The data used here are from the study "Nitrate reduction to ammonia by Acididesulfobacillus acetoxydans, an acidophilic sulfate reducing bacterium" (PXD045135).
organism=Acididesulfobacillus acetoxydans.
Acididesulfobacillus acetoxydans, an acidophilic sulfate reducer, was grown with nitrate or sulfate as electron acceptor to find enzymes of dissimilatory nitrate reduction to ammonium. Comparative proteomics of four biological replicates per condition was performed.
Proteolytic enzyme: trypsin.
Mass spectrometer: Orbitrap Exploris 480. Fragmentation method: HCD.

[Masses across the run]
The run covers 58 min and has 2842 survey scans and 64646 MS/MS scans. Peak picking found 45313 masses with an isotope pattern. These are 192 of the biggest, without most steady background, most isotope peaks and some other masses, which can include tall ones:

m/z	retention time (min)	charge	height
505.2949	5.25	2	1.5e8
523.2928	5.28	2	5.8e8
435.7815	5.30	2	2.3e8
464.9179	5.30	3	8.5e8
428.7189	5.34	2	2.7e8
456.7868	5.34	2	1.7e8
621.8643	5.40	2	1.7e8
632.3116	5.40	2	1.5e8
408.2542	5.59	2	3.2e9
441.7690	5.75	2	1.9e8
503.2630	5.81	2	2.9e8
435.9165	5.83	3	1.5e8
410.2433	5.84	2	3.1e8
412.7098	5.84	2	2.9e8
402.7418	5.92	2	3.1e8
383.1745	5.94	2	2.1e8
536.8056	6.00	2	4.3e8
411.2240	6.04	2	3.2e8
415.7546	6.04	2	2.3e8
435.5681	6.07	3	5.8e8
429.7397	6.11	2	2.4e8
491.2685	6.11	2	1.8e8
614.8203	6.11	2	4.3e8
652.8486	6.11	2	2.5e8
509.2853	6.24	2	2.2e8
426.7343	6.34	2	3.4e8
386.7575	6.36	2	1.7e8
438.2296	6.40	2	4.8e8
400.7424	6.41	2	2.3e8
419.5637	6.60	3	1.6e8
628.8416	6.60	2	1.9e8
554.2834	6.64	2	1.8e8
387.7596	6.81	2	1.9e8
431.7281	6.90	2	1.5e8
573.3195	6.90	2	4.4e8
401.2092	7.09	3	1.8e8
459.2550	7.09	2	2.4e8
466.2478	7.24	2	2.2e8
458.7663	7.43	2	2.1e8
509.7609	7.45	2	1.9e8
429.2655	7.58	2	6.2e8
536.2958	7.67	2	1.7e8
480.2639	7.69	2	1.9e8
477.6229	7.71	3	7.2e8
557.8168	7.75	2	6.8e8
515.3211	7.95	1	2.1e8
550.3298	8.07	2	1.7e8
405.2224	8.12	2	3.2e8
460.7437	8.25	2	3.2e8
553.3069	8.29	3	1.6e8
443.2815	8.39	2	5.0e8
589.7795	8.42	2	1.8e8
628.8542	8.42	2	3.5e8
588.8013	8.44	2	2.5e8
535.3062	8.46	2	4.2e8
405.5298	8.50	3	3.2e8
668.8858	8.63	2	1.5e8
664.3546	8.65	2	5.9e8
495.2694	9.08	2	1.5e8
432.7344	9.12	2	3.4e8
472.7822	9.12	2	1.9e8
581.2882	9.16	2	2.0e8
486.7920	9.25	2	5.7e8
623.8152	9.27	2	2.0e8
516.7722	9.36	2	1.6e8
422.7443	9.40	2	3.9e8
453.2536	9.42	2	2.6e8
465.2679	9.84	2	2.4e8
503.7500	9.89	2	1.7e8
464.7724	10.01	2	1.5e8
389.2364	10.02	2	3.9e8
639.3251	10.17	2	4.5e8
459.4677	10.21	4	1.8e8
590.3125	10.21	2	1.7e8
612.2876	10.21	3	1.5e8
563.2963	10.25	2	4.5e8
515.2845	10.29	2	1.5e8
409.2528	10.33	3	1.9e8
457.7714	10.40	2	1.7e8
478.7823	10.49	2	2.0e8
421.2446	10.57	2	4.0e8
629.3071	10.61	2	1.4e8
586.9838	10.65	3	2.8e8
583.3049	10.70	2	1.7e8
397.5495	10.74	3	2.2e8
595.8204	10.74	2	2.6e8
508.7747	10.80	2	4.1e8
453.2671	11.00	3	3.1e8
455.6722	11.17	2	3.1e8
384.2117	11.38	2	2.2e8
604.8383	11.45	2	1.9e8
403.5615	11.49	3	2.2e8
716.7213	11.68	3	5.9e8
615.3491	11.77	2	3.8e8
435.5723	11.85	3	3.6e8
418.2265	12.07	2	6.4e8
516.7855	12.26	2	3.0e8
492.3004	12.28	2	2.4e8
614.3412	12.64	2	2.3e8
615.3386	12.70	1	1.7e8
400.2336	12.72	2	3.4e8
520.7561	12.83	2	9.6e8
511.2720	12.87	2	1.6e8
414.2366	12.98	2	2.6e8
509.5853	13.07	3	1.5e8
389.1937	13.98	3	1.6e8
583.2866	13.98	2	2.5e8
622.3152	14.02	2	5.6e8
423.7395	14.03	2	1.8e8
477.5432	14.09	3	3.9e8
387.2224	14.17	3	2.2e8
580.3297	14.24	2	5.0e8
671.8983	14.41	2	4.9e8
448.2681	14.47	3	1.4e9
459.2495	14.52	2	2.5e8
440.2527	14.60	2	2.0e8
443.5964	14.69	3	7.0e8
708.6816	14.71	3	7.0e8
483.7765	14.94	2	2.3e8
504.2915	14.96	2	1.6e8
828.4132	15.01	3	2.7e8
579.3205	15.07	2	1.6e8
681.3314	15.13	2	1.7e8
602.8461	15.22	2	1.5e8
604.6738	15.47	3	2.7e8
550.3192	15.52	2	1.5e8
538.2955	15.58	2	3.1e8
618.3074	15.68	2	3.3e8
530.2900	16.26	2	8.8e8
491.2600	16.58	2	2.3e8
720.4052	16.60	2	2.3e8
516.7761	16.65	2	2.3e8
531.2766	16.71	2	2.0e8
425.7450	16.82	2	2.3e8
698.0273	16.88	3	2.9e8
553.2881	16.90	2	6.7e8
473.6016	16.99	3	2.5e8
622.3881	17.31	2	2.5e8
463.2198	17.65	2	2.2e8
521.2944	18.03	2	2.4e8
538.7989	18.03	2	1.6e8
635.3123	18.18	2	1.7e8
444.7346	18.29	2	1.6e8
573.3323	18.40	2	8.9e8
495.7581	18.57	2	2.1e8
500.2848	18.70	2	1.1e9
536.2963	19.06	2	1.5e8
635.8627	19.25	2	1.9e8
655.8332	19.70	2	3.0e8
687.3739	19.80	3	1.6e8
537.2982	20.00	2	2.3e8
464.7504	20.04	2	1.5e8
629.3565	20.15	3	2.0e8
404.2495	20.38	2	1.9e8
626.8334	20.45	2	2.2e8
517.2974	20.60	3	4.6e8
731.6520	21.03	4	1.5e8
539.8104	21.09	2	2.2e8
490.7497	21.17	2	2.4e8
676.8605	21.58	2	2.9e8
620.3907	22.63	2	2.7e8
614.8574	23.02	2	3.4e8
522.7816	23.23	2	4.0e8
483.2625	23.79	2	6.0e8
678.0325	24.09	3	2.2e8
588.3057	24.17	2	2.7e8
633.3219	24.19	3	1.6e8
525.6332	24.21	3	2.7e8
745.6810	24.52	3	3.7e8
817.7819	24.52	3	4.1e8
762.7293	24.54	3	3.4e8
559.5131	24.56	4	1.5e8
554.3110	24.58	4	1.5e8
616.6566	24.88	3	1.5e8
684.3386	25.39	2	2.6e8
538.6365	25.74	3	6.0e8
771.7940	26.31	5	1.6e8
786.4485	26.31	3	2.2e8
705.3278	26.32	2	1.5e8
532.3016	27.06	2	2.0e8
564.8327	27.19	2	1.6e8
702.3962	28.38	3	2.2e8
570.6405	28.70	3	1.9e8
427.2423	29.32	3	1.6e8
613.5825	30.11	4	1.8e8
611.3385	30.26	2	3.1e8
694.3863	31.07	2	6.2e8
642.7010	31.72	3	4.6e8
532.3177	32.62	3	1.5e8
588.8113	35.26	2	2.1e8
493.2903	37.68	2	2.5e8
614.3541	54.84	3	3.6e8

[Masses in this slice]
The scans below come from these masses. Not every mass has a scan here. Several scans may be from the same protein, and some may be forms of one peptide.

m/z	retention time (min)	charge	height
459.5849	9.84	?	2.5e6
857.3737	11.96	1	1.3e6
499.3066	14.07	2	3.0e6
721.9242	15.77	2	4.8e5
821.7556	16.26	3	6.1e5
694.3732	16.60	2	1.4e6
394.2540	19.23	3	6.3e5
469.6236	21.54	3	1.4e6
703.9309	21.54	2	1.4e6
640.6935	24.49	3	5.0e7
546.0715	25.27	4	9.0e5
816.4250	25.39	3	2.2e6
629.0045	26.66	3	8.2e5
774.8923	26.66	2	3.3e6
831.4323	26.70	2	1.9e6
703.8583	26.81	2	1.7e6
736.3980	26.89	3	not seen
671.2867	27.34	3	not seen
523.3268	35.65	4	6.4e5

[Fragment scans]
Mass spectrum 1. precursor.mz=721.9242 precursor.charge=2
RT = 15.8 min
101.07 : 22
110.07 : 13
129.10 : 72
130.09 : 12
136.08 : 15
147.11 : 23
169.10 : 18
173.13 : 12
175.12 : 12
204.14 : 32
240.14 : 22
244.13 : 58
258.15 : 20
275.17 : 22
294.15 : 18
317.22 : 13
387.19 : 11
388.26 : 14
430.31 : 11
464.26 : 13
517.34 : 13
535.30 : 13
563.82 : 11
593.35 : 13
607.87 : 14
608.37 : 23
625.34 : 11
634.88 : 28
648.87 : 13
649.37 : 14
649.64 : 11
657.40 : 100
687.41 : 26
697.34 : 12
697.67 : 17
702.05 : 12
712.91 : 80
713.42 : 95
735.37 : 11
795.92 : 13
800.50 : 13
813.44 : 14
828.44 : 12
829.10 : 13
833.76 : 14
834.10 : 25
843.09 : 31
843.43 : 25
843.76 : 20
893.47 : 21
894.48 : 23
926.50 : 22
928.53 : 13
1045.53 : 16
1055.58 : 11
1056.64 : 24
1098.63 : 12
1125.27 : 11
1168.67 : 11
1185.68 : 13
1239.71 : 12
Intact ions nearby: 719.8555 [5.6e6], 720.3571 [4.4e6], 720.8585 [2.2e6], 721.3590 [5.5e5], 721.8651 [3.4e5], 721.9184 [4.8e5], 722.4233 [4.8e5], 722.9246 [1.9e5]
Ion assignments: 147.11 = y1; 204.14 = y2; 275.17 = y3; 388.26 = y4; 687.41 = y7; 800.50 = y8; 928.53 = y9; 1056.64 = y10; 1185.68 = y11; 593.35 = y11(2+); 657.40 = y12(2+); 258.15 = b2; 387.19 = b3; 1055.58 = b9; 1168.67 = b10; 1239.71 = b11; 648.87 = b12(2+); 129.10 = y1-H2O; 130.09 = y1-NH3; 240.14 = b2-H2O; 625.34 = b5-H2O; 712.91 = precursor-H2O(2+); 713.42 = precursor-NH3(2+); 101.07 = Q immonium; 649.37 = b12(2+) 13C
Best match: EKEKQLALDLAGK
Match probability: 90%
Source protein: Large ribosomal subunit protein bL9 (rplI, A0A8S0Y1P9)

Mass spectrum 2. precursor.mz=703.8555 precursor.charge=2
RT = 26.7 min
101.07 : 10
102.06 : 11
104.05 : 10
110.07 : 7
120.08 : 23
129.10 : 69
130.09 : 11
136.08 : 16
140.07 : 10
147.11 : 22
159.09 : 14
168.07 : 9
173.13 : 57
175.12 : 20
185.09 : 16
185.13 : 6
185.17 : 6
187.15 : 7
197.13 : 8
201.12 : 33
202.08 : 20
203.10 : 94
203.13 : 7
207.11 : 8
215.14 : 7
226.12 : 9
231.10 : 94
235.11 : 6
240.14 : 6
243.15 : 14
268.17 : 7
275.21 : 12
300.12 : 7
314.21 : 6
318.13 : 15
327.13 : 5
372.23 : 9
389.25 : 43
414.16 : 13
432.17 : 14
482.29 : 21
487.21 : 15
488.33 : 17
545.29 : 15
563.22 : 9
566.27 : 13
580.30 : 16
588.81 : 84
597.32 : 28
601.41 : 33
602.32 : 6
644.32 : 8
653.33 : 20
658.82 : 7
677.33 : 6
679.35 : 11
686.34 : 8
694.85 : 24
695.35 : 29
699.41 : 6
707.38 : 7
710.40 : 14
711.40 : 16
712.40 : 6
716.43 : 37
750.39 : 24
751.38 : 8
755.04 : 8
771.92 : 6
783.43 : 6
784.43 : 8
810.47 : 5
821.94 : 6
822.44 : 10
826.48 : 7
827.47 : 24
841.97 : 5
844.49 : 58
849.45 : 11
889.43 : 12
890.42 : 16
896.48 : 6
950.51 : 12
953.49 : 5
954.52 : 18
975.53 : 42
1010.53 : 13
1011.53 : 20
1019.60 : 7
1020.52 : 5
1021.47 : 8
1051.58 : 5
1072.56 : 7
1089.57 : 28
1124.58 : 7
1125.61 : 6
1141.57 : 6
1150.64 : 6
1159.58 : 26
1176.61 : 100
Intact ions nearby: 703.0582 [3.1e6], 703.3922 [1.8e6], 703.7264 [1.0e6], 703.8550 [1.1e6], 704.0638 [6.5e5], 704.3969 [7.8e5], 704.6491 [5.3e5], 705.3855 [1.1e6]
Ion assignments: 147.11 = y1; 275.21 = y2; 389.25 = y3; 601.41 = y5; 716.43 = y6; 844.49 = y7; 975.53 = y8; 1089.57 = y9; 545.29 = y9(2+); 1176.61 = y10; 588.81 = y10(2+); 653.33 = y11(2+); 231.10 = b2; 318.13 = b3; 432.17 = b4; 563.22 = b5; 129.10 = y1-H2O; 130.09 = y1-NH3; 372.23 = y3-NH3; 699.41 = y6-NH3; 826.48 = y7-H2O; 827.47 = y7-NH3; 1072.56 = y9-NH3; 1159.58 = y10-NH3; 580.30 = y10-NH3(2+); 644.32 = y11-H2O(2+); 300.12 = b3-H2O; 414.16 = b4-H2O; 203.10 = a2; 694.85 = precursor-H2O(2+); 695.35 = precursor-NH3(2+); 202.08 = internal SN; 243.15 = internal NK; 101.07 = Q immonium; 102.06 = E immonium; 104.05 = M immonium
Best match: TESNMQDLVNKK
Match probability: 99%
Source protein: Large ribosomal subunit protein bL9 (rplI, A0A8S0Y1P9)

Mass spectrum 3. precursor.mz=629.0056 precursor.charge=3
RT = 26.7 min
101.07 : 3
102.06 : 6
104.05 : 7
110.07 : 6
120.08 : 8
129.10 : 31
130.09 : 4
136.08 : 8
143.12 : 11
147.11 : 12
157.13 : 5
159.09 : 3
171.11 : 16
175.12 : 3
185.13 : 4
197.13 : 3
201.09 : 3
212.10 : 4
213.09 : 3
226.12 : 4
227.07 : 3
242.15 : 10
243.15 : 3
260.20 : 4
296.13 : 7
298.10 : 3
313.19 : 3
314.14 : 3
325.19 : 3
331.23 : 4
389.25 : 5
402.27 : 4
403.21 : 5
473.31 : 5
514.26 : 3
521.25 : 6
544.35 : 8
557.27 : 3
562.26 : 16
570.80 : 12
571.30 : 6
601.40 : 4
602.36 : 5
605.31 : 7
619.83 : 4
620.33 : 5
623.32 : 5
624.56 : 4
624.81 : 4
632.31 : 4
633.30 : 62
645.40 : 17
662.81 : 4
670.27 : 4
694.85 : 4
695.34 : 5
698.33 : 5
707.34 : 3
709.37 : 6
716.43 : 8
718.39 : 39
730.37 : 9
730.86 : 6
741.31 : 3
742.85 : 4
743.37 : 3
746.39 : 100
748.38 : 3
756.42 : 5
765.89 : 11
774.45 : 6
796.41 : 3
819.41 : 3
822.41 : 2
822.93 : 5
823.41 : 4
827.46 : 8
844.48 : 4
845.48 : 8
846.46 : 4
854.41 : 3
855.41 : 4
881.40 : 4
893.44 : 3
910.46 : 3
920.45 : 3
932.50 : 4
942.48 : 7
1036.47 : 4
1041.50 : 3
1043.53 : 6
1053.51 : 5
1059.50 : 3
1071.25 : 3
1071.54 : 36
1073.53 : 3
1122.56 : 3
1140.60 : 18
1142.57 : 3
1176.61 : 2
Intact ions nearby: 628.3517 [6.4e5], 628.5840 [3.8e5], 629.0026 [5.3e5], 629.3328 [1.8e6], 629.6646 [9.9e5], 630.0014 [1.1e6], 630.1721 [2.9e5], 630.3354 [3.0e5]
Compared with scan 2, this peptide measures about 478.30 Da heavier. Recurring here: scan 2's y1, y3, y5, y6, y7 and y10. Moved by the same mass: that scan's b4 to 910.46 (b10 here), b5 to 1041.50 (b11 here).
Ion assignments: 147.11 = y1; 389.25 = y3; 601.40 = y5; 716.43 = y6; 844.48 = y7; 1176.61 = y10; 694.85 = y12(2+); 730.37 = y13(2+); 765.89 = y14(2+); 822.41 = y15(2+); 171.11 = b2; 242.15 = b3; 796.41 = b9; 910.46 = b10; 1041.50 = b11; 129.10 = y1-H2O; 130.09 = y1-NH3; 827.46 = y7-NH3; 893.44 = b10-NH3; 143.12 = a2; 623.32 = precursor-NH3(3+); 101.07 = Q immonium; 102.06 = E immonium; 104.05 = M immonium; 695.34 = y12(2+) 13C
Best match: GLALAAT[Dehydrated]ESNMQDLVNKK
Match probability: 55%
Next best: GLALAATE[Dehydrated]SNMQDLVNKK - 30%; GLALAATES[Dehydrated]NMQDLVNKK - 5%
Source protein: Large ribosomal subunit protein bL9 (rplI, A0A8S0Y1P9)

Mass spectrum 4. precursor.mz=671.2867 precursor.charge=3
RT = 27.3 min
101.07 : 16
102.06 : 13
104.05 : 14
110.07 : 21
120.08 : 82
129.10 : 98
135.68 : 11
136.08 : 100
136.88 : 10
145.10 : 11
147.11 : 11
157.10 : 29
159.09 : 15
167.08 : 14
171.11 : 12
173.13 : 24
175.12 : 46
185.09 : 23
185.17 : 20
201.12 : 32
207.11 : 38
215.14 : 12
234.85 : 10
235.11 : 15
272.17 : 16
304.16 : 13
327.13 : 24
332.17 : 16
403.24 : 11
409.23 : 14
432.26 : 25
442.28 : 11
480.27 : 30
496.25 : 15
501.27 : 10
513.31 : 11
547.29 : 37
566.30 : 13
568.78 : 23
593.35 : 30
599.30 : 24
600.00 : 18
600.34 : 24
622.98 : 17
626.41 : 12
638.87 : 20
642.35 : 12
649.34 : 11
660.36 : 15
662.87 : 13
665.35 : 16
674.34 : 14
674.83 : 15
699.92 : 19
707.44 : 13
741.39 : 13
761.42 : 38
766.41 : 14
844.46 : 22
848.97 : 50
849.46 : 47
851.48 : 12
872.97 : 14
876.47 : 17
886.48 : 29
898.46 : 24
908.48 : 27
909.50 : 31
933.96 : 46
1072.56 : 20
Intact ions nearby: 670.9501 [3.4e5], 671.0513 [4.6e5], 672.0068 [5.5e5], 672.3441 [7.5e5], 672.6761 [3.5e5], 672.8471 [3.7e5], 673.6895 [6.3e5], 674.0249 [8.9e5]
Ion assignments: none
Best match: no confident match

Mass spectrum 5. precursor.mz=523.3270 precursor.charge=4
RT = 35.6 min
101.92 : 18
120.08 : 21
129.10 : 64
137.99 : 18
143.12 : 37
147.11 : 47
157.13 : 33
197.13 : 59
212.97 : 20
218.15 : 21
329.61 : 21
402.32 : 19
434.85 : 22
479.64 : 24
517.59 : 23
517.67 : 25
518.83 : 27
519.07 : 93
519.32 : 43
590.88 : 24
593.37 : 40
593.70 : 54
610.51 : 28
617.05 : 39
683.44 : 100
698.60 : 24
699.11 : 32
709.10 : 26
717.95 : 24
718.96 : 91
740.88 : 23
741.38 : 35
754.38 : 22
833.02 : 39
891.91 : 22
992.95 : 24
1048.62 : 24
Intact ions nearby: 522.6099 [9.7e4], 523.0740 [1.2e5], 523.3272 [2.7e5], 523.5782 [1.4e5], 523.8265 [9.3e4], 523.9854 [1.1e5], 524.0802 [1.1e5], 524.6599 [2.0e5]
Ion assignments: 147.11 = y1; 218.15 = y2; 590.88 = y11(2+); 683.44 = y13(2+); 718.96 = y14(2+); 479.64 = y14(3+); 833.02 = y16(2+); 593.37 = y17(3+); 617.05 = y18(3+); 129.10 = y1-H2O; 518.83 = precursor-H2O(4+); 519.07 = precursor-NH3(4+); 519.32 = precursor-NH3(4+) 13C
Best match: QLALDLAGKLRPLVVEVGAK
Match probability: 90%
Source protein: Large ribosomal subunit protein bL9 (rplI, A0A8S0Y1P9)

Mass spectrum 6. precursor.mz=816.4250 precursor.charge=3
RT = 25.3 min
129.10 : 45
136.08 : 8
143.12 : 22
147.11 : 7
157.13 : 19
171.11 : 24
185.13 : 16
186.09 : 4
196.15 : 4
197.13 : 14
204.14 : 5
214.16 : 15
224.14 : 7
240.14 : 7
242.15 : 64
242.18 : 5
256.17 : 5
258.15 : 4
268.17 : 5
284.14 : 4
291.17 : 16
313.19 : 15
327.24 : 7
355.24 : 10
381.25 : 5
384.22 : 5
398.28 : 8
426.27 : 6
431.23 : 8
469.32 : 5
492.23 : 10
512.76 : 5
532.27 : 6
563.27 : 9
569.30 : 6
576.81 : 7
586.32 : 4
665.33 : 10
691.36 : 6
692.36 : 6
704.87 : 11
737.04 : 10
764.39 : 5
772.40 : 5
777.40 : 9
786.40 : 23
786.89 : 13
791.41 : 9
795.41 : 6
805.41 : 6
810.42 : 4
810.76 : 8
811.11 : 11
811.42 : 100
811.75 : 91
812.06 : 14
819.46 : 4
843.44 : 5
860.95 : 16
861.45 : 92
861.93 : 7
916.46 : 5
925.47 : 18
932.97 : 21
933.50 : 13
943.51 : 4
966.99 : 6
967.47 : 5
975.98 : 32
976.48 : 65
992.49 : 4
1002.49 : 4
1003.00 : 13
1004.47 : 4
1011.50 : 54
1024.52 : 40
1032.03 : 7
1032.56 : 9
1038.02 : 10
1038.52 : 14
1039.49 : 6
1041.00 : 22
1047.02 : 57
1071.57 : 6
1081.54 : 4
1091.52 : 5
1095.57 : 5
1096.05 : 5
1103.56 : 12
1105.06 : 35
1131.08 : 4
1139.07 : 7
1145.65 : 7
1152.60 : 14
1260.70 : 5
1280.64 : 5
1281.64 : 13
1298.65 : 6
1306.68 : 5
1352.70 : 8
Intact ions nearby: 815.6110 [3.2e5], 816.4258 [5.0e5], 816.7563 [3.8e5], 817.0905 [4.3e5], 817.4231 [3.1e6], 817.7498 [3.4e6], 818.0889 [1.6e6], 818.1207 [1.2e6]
Ion assignments: 147.11 = y1; 492.23 = y4; 563.27 = y5; 691.36 = y6; 819.46 = y7; 933.50 = y8; 1032.56 = y9; 1145.65 = y10; 1260.70 = y11; 860.95 = y15(2+); 925.47 = y16(2+); 975.98 = y17(2+); 1011.50 = y18(2+); 1047.02 = y19(2+); 1103.56 = y20(2+); 1139.07 = y21(2+); 171.11 = b2; 242.15 = b3; 355.24 = b4; 426.27 = b5; 129.10 = y1-H2O; 258.15 = y2-H2O; 916.46 = y8-NH3; 966.99 = y17-H2O(2+); 967.47 = y17-NH3(2+); 1002.49 = y18-H2O(2+); 1003.00 = y18-NH3(2+); 1038.02 = y19-H2O(2+); 1038.52 = y19-NH3(2+); 224.14 = b3-H2O; 143.12 = a2; 214.16 = a3; 327.24 = a4; 398.28 = a5; 810.42 = precursor-H2O(3+); 810.76 = precursor-NH3(3+); 976.48 = y17(2+) 13C
Best match: GLALAATESNMQDLVNKKASEEK
Match probability: 99%
Source protein: Large ribosomal subunit protein bL9 (rplI, A0A8S0Y1P9)
Probably co-isolated: QLKESPWASAAEKYPVGSMVSGK (3+), giving 204.14 = y2; 291.17 = y3; 586.32 = b5; 665.33 = y7; 861.45 = y9; 1024.52 = y10; 1298.65 = b12; 1352.70 = y13

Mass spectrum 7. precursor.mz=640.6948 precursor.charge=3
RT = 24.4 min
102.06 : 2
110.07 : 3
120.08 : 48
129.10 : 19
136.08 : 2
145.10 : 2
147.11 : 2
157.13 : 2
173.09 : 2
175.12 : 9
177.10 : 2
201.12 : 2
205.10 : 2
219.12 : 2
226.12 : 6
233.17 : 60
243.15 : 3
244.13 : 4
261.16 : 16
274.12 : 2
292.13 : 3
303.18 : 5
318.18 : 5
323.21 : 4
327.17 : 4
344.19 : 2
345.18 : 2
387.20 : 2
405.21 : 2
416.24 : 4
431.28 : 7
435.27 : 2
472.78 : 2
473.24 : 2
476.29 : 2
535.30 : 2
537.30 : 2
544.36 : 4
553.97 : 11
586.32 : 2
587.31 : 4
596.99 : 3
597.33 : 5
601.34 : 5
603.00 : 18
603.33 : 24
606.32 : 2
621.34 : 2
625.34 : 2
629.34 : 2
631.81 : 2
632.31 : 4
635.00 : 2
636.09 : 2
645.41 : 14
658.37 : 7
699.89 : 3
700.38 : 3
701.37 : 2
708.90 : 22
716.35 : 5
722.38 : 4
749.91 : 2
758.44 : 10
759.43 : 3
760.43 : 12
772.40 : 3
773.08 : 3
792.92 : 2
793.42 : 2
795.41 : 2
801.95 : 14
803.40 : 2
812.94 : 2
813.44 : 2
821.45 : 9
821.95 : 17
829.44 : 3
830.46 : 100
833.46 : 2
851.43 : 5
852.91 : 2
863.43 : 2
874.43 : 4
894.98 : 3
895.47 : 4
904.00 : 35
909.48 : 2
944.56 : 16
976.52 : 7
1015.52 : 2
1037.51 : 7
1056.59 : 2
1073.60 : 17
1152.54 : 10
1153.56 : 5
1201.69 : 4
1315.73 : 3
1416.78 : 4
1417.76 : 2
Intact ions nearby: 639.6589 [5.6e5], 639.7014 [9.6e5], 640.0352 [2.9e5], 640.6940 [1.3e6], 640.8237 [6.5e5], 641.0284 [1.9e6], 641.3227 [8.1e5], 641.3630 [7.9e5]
Ion assignments: 175.12 = y1; 303.18 = y2; 431.28 = y3; 544.36 = y4; 645.41 = y5; 323.21 = y5(2+); 760.43 = y6; 416.24 = y7(2+); 944.56 = y8; 472.78 = y8(2+); 1073.60 = y9; 537.30 = y9(2+); 1201.69 = y10; 601.34 = y10(2+); 1315.73 = y11; 658.37 = y11(2+); 1416.78 = y12; 708.90 = y12(2+); 758.44 = y13(2+); 801.95 = y14(2+); 830.46 = y15(2+); 553.97 = y15(3+); 904.00 = y16(2+); 603.00 = y16(3+); 261.16 = b2; 318.18 = b3; 405.21 = b4; 976.52 = b9; 699.89 = y12-H2O(2+); 700.38 = y12-NH3(2+); 749.91 = y13-NH3(2+); 793.42 = y14-NH3(2+); 821.45 = y15-H2O(2+); 821.95 = y15-NH3(2+); 894.98 = y16-H2O(2+); 895.47 = y16-NH3(2+); 243.15 = b2-H2O; 387.20 = b4-H2O; 701.37 = b7-H2O; 233.17 = a2; 177.10 = internal FG-CO; 201.12 = internal VT; 205.10 = internal FG; 274.12 = internal FGS-H2O; 292.13 = internal FGS; 344.19 = internal TNK; 345.18 = internal GSVT; 473.24 = internal TNKE; 102.06 = E immonium; 120.08 = F immonium; 603.33 = y16(3+) 13C
Best match: LFGSVTNKEIADTLKQR
Match probability: 99%
Source protein: Large ribosomal subunit protein bL9 (rplI, A0A8S0Y1P9)
Probably co-isolated: KDWETADFIR (2+), giving 244.13 = b2; 435.27 = y3; 621.34 = y5; 851.43 = y7; 1037.51 = y8; 1152.54 = y9

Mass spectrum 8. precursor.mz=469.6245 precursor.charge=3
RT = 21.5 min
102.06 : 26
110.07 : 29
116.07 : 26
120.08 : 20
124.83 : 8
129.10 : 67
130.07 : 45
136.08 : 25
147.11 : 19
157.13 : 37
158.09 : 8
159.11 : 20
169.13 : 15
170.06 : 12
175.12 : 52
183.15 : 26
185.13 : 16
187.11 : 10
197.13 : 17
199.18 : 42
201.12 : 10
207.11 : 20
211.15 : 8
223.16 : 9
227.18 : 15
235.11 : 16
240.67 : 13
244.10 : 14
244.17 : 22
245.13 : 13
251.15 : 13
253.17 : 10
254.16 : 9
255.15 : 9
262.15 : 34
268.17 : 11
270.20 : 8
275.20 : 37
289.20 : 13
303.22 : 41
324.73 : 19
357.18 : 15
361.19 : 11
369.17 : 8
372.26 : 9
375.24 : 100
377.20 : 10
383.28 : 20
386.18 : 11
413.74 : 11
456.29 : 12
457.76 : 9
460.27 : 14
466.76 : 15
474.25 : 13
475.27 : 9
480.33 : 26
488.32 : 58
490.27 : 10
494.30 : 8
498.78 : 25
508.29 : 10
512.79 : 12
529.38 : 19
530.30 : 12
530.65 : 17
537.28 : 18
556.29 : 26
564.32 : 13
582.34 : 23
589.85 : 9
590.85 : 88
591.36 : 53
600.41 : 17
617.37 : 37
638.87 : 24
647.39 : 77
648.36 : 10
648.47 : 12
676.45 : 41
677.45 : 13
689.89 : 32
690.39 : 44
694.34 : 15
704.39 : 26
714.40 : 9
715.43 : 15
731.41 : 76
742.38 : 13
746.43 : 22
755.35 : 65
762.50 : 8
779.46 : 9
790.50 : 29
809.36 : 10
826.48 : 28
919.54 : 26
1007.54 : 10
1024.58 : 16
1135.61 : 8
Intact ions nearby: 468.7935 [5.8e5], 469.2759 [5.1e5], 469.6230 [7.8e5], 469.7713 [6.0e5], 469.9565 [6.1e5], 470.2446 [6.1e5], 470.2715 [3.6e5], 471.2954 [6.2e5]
Ion assignments: 175.12 = y1; 262.15 = y2; 375.24 = y3; 488.32 = y4; 617.37 = y5; 731.41 = y6; 1024.58 = y9; 512.79 = y9(2+); 590.85 = y10(2+); 647.39 = y11(2+); 227.18 = b2; 383.28 = b3; 480.33 = b4; 240.67 = b4(2+); 289.20 = b5(2+); 676.45 = b6; 790.50 = b7; 919.54 = b8; 460.27 = b8(2+); 158.09 = y1-NH3; 245.13 = y2-NH3; 1007.54 = y9-NH3; 582.34 = y10-NH3(2+); 638.87 = y11-NH3(2+); 199.18 = a2; 762.50 = a7; 357.18 = internal NEI; 102.06 = E immonium
Best match: IIRPPVNEIISR
Match probability: 99%
Source protein: 3D domain-containing protein (DEACI_0508, A0A8S0WL75)

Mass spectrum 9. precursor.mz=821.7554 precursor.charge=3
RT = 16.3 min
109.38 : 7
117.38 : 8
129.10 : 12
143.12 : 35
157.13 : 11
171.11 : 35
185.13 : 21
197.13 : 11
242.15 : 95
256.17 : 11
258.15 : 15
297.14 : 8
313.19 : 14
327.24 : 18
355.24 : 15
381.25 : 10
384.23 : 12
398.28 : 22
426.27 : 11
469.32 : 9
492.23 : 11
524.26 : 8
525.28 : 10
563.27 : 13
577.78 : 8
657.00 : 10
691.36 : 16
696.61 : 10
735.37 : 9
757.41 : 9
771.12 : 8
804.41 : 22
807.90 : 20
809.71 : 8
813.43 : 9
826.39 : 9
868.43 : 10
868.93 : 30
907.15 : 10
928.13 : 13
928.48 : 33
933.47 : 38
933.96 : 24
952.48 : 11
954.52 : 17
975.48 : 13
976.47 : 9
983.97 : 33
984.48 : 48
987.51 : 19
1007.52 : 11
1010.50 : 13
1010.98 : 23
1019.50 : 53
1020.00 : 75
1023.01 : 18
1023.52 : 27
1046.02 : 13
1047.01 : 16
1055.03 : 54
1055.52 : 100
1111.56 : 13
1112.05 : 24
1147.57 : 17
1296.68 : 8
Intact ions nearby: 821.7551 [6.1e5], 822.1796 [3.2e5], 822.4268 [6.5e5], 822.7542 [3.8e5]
Compared with scan 6, the neutral mass is about 15.99 Da heavier. Recurring here: that scan's b2, b3, b4, b5, y4, y5 and y6. Shifted by that mass, divided by the ion's charge: that scan's y15(2+) to 868.93, y16(2+) to 933.47, y17(2+) to 983.97, y18(2+) to 1019.50, y19(2+) to 1055.03.
Ion assignments: 492.23 = y4; 563.27 = y5; 691.36 = y6; 868.93 = y15(2+); 933.47 = y16(2+); 983.97 = y17(2+); 1019.50 = y18(2+); 1055.03 = y19(2+); 1111.56 = y20(2+); 171.11 = b2; 242.15 = b3; 355.24 = b4; 426.27 = b5; 928.48 = b10; 129.10 = y1-H2O; 258.15 = y2-H2O; 975.48 = y17-NH3(2+); 1010.50 = y18-H2O(2+); 1010.98 = y18-NH3(2+); 1046.02 = y19-H2O(2+); 143.12 = a2; 398.28 = a5; 256.17 = internal ALA; 984.48 = y17(2+) 13C; 1112.05 = y20(2+) 13C
Best match: GLALAATESNM[Oxidation]QDLVNKKASEEK
Match probability: 90%
Source protein: Large ribosomal subunit protein bL9 (rplI, A0A8S0Y1P9)

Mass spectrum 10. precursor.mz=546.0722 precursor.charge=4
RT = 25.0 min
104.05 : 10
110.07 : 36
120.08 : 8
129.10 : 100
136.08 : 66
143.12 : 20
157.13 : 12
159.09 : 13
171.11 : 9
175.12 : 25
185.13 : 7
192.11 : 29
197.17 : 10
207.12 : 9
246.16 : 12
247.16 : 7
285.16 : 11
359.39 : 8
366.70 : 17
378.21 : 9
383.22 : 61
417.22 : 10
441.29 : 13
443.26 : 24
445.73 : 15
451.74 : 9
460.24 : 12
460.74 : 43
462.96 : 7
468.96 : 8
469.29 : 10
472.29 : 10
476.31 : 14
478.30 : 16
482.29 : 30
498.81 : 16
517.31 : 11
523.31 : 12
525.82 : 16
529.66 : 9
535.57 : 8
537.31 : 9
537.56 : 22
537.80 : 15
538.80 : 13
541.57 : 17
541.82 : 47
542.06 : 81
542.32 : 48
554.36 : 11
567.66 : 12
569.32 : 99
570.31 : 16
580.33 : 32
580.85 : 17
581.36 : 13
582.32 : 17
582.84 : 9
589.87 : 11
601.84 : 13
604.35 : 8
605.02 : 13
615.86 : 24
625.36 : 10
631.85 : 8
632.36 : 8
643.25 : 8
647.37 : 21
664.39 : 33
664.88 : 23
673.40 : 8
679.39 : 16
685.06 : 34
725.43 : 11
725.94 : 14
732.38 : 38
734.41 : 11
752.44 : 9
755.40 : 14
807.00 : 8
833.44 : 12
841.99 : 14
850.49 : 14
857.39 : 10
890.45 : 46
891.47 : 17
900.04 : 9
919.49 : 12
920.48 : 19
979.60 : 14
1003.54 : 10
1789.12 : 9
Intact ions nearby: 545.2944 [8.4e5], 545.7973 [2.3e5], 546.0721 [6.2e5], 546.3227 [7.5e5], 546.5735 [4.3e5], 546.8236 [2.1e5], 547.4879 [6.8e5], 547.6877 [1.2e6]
Ion assignments: 175.12 = y1; 246.16 = y2; 383.22 = y3; 192.11 = y3(2+); 482.29 = y4; 569.32 = y5; 285.16 = y5(2+); 732.38 = y6; 366.70 = y6(2+); 417.22 = y7(2+); 890.45 = y8; 445.73 = y8(2+); 1003.54 = y9; 601.84 = y11(2+); 604.35 = y16(3+); 647.37 = y17(3+); 685.06 = y18(3+); 979.60 = b8; 554.36 = b9(2+); 589.87 = b10(2+); 850.49 = b15(2+); 900.04 = b16(2+); 752.44 = b6-NH3; 581.36 = b10-NH3(2+); 841.99 = b15-NH3(2+); 541.57 = precursor-H2O(4+); 541.82 = precursor-NH3(4+); 143.12 = internal LG-CO; 157.13 = internal AL-CO; 171.11 = internal LG; 185.13 = internal AL; 110.07 = H immonium; 136.08 = Y immonium; 542.06 = precursor-NH3(4+) 13C; 542.32 = precursor-NH3(4+) 13C2
Best match: KLELREPIKALGTYSVHAR
Match probability: 99%
Source protein: Large ribosomal subunit protein bL9 (rplI, A0A8S0Y1P9)

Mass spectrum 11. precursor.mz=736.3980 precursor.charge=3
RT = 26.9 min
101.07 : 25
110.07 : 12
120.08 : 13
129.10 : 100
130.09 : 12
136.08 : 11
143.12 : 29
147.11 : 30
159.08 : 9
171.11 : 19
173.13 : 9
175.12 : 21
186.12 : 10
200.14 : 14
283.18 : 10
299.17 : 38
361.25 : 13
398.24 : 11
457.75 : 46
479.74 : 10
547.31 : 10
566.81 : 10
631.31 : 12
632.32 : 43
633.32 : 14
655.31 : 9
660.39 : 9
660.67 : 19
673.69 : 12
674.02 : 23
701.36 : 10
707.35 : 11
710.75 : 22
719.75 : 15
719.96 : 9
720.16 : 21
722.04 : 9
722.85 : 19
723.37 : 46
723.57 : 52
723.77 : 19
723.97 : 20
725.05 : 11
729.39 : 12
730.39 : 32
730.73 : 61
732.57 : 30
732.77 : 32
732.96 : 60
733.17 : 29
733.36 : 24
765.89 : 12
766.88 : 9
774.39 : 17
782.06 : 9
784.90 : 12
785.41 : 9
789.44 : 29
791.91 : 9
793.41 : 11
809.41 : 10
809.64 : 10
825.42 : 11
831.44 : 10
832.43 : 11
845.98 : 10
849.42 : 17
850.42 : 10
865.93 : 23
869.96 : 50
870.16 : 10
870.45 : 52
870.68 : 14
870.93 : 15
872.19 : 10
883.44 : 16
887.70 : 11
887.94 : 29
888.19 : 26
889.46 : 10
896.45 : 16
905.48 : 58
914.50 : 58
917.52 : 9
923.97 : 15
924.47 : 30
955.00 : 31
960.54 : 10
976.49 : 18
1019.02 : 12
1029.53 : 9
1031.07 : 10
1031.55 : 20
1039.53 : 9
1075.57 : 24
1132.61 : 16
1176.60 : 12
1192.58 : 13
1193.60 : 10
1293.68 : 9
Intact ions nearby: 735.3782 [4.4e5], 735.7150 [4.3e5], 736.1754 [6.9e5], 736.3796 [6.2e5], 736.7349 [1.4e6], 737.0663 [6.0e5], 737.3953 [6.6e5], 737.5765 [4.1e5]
Ion assignments: 147.11 = y1; 361.25 = y3; 547.31 = y5; 660.39 = y6; 789.44 = y7; 917.52 = y8; 1132.61 = y10; 566.81 = y10(2+); 960.54 = y18(2+); 159.08 = b2; 832.43 = b8; 889.46 = b9; 976.49 = b10; 1075.57 = b11; 1176.60 = b12; 774.39 = b15(2+); 923.97 = b18(2+); 129.10 = y1-H2O; 130.09 = y1-NH3; 479.74 = b10-H2O(2+); 701.36 = b14-NH3(2+); 765.89 = b15-NH3(2+); 730.39 = precursor-H2O(3+); 730.73 = precursor-NH3(3+); 120.08 = F immonium; 924.47 = b18(2+) 13C
Best match: TGEAGRLFGSVTNKEIADTLK
Match probability: 99%
Source protein: Large ribosomal subunit protein bL9 (rplI, A0A8S0Y1P9)
Probably co-isolated: GIQVAGLTFKYDPGKPTMQR (3+), giving 171.11 = b2; 175.12 = y1; 299.17 = b3; 398.24 = b4; 632.32 = y5; 914.50 = y8; 1192.58 = y10; 1293.68 = b12

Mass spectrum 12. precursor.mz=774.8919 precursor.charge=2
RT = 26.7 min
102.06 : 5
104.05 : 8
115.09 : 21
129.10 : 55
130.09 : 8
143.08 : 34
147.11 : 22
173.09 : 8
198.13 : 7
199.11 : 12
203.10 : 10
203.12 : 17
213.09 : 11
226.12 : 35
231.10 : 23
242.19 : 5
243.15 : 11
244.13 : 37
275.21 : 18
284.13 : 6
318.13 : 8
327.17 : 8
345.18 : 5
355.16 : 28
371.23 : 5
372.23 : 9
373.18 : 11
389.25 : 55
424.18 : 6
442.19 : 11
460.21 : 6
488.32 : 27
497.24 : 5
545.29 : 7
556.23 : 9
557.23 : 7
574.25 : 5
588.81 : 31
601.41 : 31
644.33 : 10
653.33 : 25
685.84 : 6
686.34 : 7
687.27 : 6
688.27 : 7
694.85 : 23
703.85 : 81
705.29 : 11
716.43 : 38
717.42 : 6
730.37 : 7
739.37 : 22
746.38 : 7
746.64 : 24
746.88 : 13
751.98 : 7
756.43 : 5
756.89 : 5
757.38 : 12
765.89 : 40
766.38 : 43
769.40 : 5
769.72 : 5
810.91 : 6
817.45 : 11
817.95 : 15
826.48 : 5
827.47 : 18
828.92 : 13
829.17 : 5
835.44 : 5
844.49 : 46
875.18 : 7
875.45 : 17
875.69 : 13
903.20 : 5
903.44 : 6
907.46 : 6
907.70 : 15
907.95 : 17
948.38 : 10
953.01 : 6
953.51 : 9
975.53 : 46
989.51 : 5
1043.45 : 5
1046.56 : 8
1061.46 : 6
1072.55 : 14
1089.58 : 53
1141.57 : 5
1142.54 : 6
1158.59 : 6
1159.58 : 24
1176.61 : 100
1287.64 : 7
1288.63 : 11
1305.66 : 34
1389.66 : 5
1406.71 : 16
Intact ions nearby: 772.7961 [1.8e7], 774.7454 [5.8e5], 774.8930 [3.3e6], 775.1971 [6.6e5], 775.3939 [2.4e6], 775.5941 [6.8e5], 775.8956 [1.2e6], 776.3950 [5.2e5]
Against scan 2, the neutral mass is about 142.07 Da heavier. Shared peaks include that scan's y6, y7, y8, y9, y9(2+), y10, y10(2+) and y11(2+). Shifted by that mass: scan 2's b2 to 373.18 (b4 here), b3 to 460.21 (b5 here), b4 to 574.25 (b6 here), b5 to 705.29 (b7 here).
Ion assignments: 147.11 = y1; 275.21 = y2; 389.25 = y3; 488.32 = y4; 601.41 = y5; 716.43 = y6; 844.49 = y7; 975.53 = y8; 1089.58 = y9; 545.29 = y9(2+); 1176.61 = y10; 588.81 = y10(2+); 1305.66 = y11; 653.33 = y11(2+); 1406.71 = y12; 703.85 = y12(2+); 739.37 = y13(2+); 143.08 = b2; 244.13 = b3; 373.18 = b4; 460.21 = b5; 574.25 = b6; 705.29 = b7; 948.38 = b9; 1061.46 = b10; 129.10 = y1-H2O; 130.09 = y1-NH3; 372.23 = y3-NH3; 826.48 = y7-H2O; 827.47 = y7-NH3; 1072.55 = y9-NH3; 1158.59 = y10-H2O; 1159.58 = y10-NH3; 1287.64 = y11-H2O; 1288.63 = y11-NH3; 644.33 = y11-H2O(2+); 694.85 = y12-H2O(2+); 730.37 = y13-H2O(2+); 226.12 = b3-H2O; 355.16 = b4-H2O; 442.19 = b5-H2O; 557.23 = b6-NH3; 688.27 = b7-NH3; 1043.45 = b10-H2O; 115.09 = a2; 345.18 = a4; 765.89 = precursor-H2O(2+); 766.38 = precursor-NH3(2+); 173.09 = internal AT; 243.15 = internal NK; 318.13 = internal TES; 102.06 = E immonium; 104.05 = M immonium
Best match: AATESNMQDLVNKK
Match probability: 99%
Source protein: Large ribosomal subunit protein bL9 (rplI, A0A8S0Y1P9)

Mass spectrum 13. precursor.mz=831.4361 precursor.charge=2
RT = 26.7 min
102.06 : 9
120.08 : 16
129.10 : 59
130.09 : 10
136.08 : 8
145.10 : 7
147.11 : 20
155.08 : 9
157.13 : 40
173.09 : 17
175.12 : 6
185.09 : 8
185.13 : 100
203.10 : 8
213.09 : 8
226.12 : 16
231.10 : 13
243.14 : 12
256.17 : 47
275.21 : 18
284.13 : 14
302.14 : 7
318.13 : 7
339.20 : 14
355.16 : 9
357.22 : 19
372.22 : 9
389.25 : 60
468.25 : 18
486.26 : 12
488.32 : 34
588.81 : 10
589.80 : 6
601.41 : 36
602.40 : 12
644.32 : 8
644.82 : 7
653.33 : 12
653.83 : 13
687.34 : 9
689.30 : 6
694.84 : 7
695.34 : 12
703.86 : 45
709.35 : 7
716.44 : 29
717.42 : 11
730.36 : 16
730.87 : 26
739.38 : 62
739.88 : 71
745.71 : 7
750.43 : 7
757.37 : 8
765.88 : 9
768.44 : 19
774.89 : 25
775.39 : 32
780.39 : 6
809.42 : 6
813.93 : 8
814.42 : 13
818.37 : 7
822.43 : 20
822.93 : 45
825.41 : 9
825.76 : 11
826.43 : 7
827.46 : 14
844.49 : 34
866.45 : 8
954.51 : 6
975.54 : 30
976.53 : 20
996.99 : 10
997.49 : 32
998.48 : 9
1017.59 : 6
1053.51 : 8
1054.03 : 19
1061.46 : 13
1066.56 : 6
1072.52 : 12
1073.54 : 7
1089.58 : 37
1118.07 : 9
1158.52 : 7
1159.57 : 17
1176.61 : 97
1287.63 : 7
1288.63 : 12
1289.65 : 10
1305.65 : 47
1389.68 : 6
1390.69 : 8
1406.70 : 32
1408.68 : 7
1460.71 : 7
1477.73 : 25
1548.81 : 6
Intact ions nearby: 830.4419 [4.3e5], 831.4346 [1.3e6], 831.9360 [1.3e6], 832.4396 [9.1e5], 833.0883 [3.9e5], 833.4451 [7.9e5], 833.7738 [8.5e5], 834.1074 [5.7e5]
Compared with scan 12, this peptide measures about 113.09 Da heavier. Recurring here: that scan's y9, y10, y10(2+), y11, y11(2+), y12, y12(2+) and y13(2+). Moved by the same mass: that scan's b2 to 256.17 (b3 here), b3 to 357.22 (b4 here), b4 to 486.26 (b5 here), b6 to 687.34 (b7 here), b7 to 818.37 (b8 here).
Ion assignments: 147.11 = y1; 275.21 = y2; 389.25 = y3; 488.32 = y4; 601.41 = y5; 716.44 = y6; 844.49 = y7; 975.54 = y8; 1089.58 = y9; 1176.61 = y10; 588.81 = y10(2+); 1305.65 = y11; 653.33 = y11(2+); 1406.70 = y12; 703.86 = y12(2+); 1477.73 = y13; 739.38 = y13(2+); 774.89 = y14(2+); 185.13 = b2; 256.17 = b3; 357.22 = b4; 486.26 = b5; 687.34 = b7; 818.37 = b8; 1061.46 = b10; 129.10 = y1-H2O; 130.09 = y1-NH3; 372.22 = y3-NH3; 827.46 = y7-NH3; 1159.57 = y10-NH3; 1287.63 = y11-H2O; 1288.63 = y11-NH3; 644.32 = y11-H2O(2+); 644.82 = y11-NH3(2+); 1389.68 = y12-NH3; 694.84 = y12-H2O(2+); 695.34 = y12-NH3(2+); 1460.71 = y13-NH3; 730.36 = y13-H2O(2+); 730.87 = y13-NH3(2+); 765.88 = y14-H2O(2+); 339.20 = b4-H2O; 468.25 = b5-H2O; 157.13 = a2; 822.43 = precursor-H2O(2+); 822.93 = precursor-NH3(2+); 145.10 = internal AT-CO; 155.08 = internal AT-H2O; 173.09 = internal AT; 203.10 = internal TE-CO; 213.09 = internal TE-H2O; 231.10 = internal TE; 243.14 = internal NK; 284.13 = internal ATE-H2O; 302.14 = internal ATE; 318.13 = internal TES; 102.06 = E immonium; 653.83 = y11(2+) 13C; 739.88 = y13(2+) 13C; 775.39 = y14(2+) 13C; 1390.69 = y12-NH3 13C
Best match: LAATESNMQDLVNKK
Match probability: 99%
Source protein: Large ribosomal subunit protein bL9 (rplI, A0A8S0Y1P9)

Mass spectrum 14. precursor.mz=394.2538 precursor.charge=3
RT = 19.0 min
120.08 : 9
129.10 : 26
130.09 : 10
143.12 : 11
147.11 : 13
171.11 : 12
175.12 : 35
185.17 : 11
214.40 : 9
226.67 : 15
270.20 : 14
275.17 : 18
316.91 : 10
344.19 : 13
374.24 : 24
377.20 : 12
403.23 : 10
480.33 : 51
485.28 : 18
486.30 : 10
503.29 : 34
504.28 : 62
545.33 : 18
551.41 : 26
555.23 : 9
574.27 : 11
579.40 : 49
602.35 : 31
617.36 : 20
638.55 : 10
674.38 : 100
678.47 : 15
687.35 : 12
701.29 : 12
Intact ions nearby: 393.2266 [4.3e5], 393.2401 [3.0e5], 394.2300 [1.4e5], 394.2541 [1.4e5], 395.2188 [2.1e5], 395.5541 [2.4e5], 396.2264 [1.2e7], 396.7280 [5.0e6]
Ion assignments: 147.11 = y1; 275.17 = y3; 374.24 = y4; 503.29 = y5; 602.35 = y6; 270.20 = b2; 480.33 = b4; 579.40 = b5; 678.47 = b6; 129.10 = y1-H2O; 130.09 = y1-NH3; 485.28 = y5-H2O; 175.12 = b3-H2O(2+); 551.41 = a5
Best match: LRPLVVEVGAK
Match probability: 99%
Source protein: Large ribosomal subunit protein bL9 (rplI, A0A8S0Y1P9)

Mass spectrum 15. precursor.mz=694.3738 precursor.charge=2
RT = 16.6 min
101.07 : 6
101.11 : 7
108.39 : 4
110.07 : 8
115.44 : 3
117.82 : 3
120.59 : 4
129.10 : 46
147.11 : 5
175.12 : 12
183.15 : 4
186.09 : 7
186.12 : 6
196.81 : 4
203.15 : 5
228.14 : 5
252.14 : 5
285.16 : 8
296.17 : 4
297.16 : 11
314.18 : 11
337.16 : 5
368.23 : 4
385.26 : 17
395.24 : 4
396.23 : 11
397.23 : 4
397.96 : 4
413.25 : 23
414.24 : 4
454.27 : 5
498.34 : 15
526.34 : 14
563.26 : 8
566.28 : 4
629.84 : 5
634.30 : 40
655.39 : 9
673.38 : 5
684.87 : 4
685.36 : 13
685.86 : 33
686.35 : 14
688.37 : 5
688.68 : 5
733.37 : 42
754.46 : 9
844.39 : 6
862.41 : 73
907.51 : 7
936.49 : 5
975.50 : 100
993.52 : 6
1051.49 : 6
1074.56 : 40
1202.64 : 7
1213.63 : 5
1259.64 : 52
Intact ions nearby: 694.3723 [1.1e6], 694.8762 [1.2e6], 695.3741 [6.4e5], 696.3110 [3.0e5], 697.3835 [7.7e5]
Ion assignments: 175.12 = y1; 563.26 = y5; 634.30 = y6; 733.37 = y7; 862.41 = y8; 975.50 = y9; 1074.56 = y10; 1259.64 = y12; 186.12 = b2; 314.18 = b3; 413.25 = b4; 526.34 = b5; 655.39 = b6; 754.46 = b7; 1213.63 = b12; 844.39 = y8-H2O; 296.17 = b3-H2O; 297.16 = b3-NH3; 395.24 = b4-H2O; 396.23 = b4-NH3; 101.11 = a1; 385.26 = a4; 498.34 = a5; 685.36 = precursor-H2O(2+); 685.86 = precursor-NH3(2+); 186.09 = internal GQ; 228.14 = internal QV; 285.16 = internal GQV; 101.07 = Q immonium
Best match: KGQVLEVAD[Dehydrated]GYAR
Match probability: 85%
Source protein: Large ribosomal subunit protein bL9 (rplI, A0A8S0Y1P9)

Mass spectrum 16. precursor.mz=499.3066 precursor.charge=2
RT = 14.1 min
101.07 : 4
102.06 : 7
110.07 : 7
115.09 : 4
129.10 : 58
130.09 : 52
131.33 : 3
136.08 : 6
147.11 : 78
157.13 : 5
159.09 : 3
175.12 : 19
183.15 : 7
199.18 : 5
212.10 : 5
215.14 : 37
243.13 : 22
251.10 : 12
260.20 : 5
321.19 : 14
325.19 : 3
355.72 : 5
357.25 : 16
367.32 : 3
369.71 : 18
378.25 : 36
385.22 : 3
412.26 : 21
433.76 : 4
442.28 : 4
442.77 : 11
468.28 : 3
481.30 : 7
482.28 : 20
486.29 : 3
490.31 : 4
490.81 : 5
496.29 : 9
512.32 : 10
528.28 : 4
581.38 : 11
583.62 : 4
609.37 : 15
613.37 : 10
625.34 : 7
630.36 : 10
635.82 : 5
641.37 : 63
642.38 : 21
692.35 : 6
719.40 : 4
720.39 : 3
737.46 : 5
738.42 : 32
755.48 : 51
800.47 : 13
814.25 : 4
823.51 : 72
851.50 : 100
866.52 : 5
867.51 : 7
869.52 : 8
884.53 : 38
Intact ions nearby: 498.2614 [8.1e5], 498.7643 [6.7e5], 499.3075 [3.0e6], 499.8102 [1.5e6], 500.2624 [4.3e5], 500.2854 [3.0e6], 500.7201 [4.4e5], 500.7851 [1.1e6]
Ion assignments: 147.11 = y1; 260.20 = y2; 357.25 = y3; 486.29 = y4; 755.48 = y6; 378.25 = y6(2+); 884.53 = y7; 442.77 = y7(2+); 243.13 = b2; 512.32 = b4; 641.37 = b5; 321.19 = b5(2+); 738.42 = b6; 369.71 = b6(2+); 851.50 = b7; 129.10 = y1-H2O; 130.09 = y1-NH3; 468.28 = y4-H2O; 866.52 = y7-H2O; 433.76 = y7-H2O(2+); 215.14 = a2; 613.37 = a5; 823.51 = a7; 490.31 = precursor-H2O(2+); 496.29 = internal LREP; 528.28 = internal ELRE; 102.06 = E immonium; 490.81 = precursor-H2O(2+) 13C
Best match: LELREPIK
Match probability: 99%
Source protein: Large ribosomal subunit protein bL9 (rplI, A0A8S0Y1P9)

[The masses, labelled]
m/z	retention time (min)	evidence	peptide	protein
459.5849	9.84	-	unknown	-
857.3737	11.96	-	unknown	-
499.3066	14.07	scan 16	LELREPIK	rplI
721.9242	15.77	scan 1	EKEKQLALDLAGK	rplI
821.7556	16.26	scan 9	GLALAATESNM[Oxidation]QDLVNKKASEEK	rplI
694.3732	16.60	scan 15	KGQVLEVAD[Dehydrated]GYAR	rplI
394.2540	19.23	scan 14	LRPLVVEVGAK	rplI
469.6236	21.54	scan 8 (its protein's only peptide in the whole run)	IIRPPVNEIISR	3D domain-containing protein (A0A8S0WL75) (rests on one peptide)
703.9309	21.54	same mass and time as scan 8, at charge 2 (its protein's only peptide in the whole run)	IIRPPVNEIISR	3D domain-containing protein (A0A8S0WL75) (rests on one peptide)
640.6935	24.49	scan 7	LFGSVTNKEIADTLKQR	rplI
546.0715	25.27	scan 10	KLELREPIKALGTYSVHAR	rplI
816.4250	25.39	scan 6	GLALAATESNMQDLVNKKASEEK	rplI
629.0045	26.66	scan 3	GLALAAT[Dehydrated]ESNMQDLVNKK (site uncertain)	rplI
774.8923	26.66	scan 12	AATESNMQDLVNKK	rplI
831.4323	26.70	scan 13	LAATESNMQDLVNKK	rplI
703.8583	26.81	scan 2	TESNMQDLVNKK	rplI
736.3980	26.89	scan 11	TGEAGRLFGSVTNKEIADTLK	rplI
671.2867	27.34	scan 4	unknown	-
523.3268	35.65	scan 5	QLALDLAGKLRPLVVEVGAK	rplI

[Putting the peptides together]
- Scans 1, 2, 3, 5, 6, 7, 9, 10, 11, 12, 13, 14, 15 and 16: 13 peptides of Large ribosomal subunit protein bL9 (rplI, A0A8S0Y1P9). These scans cover residues 15-27, 34-56, 59-105 and 114-132 of its 148 residues.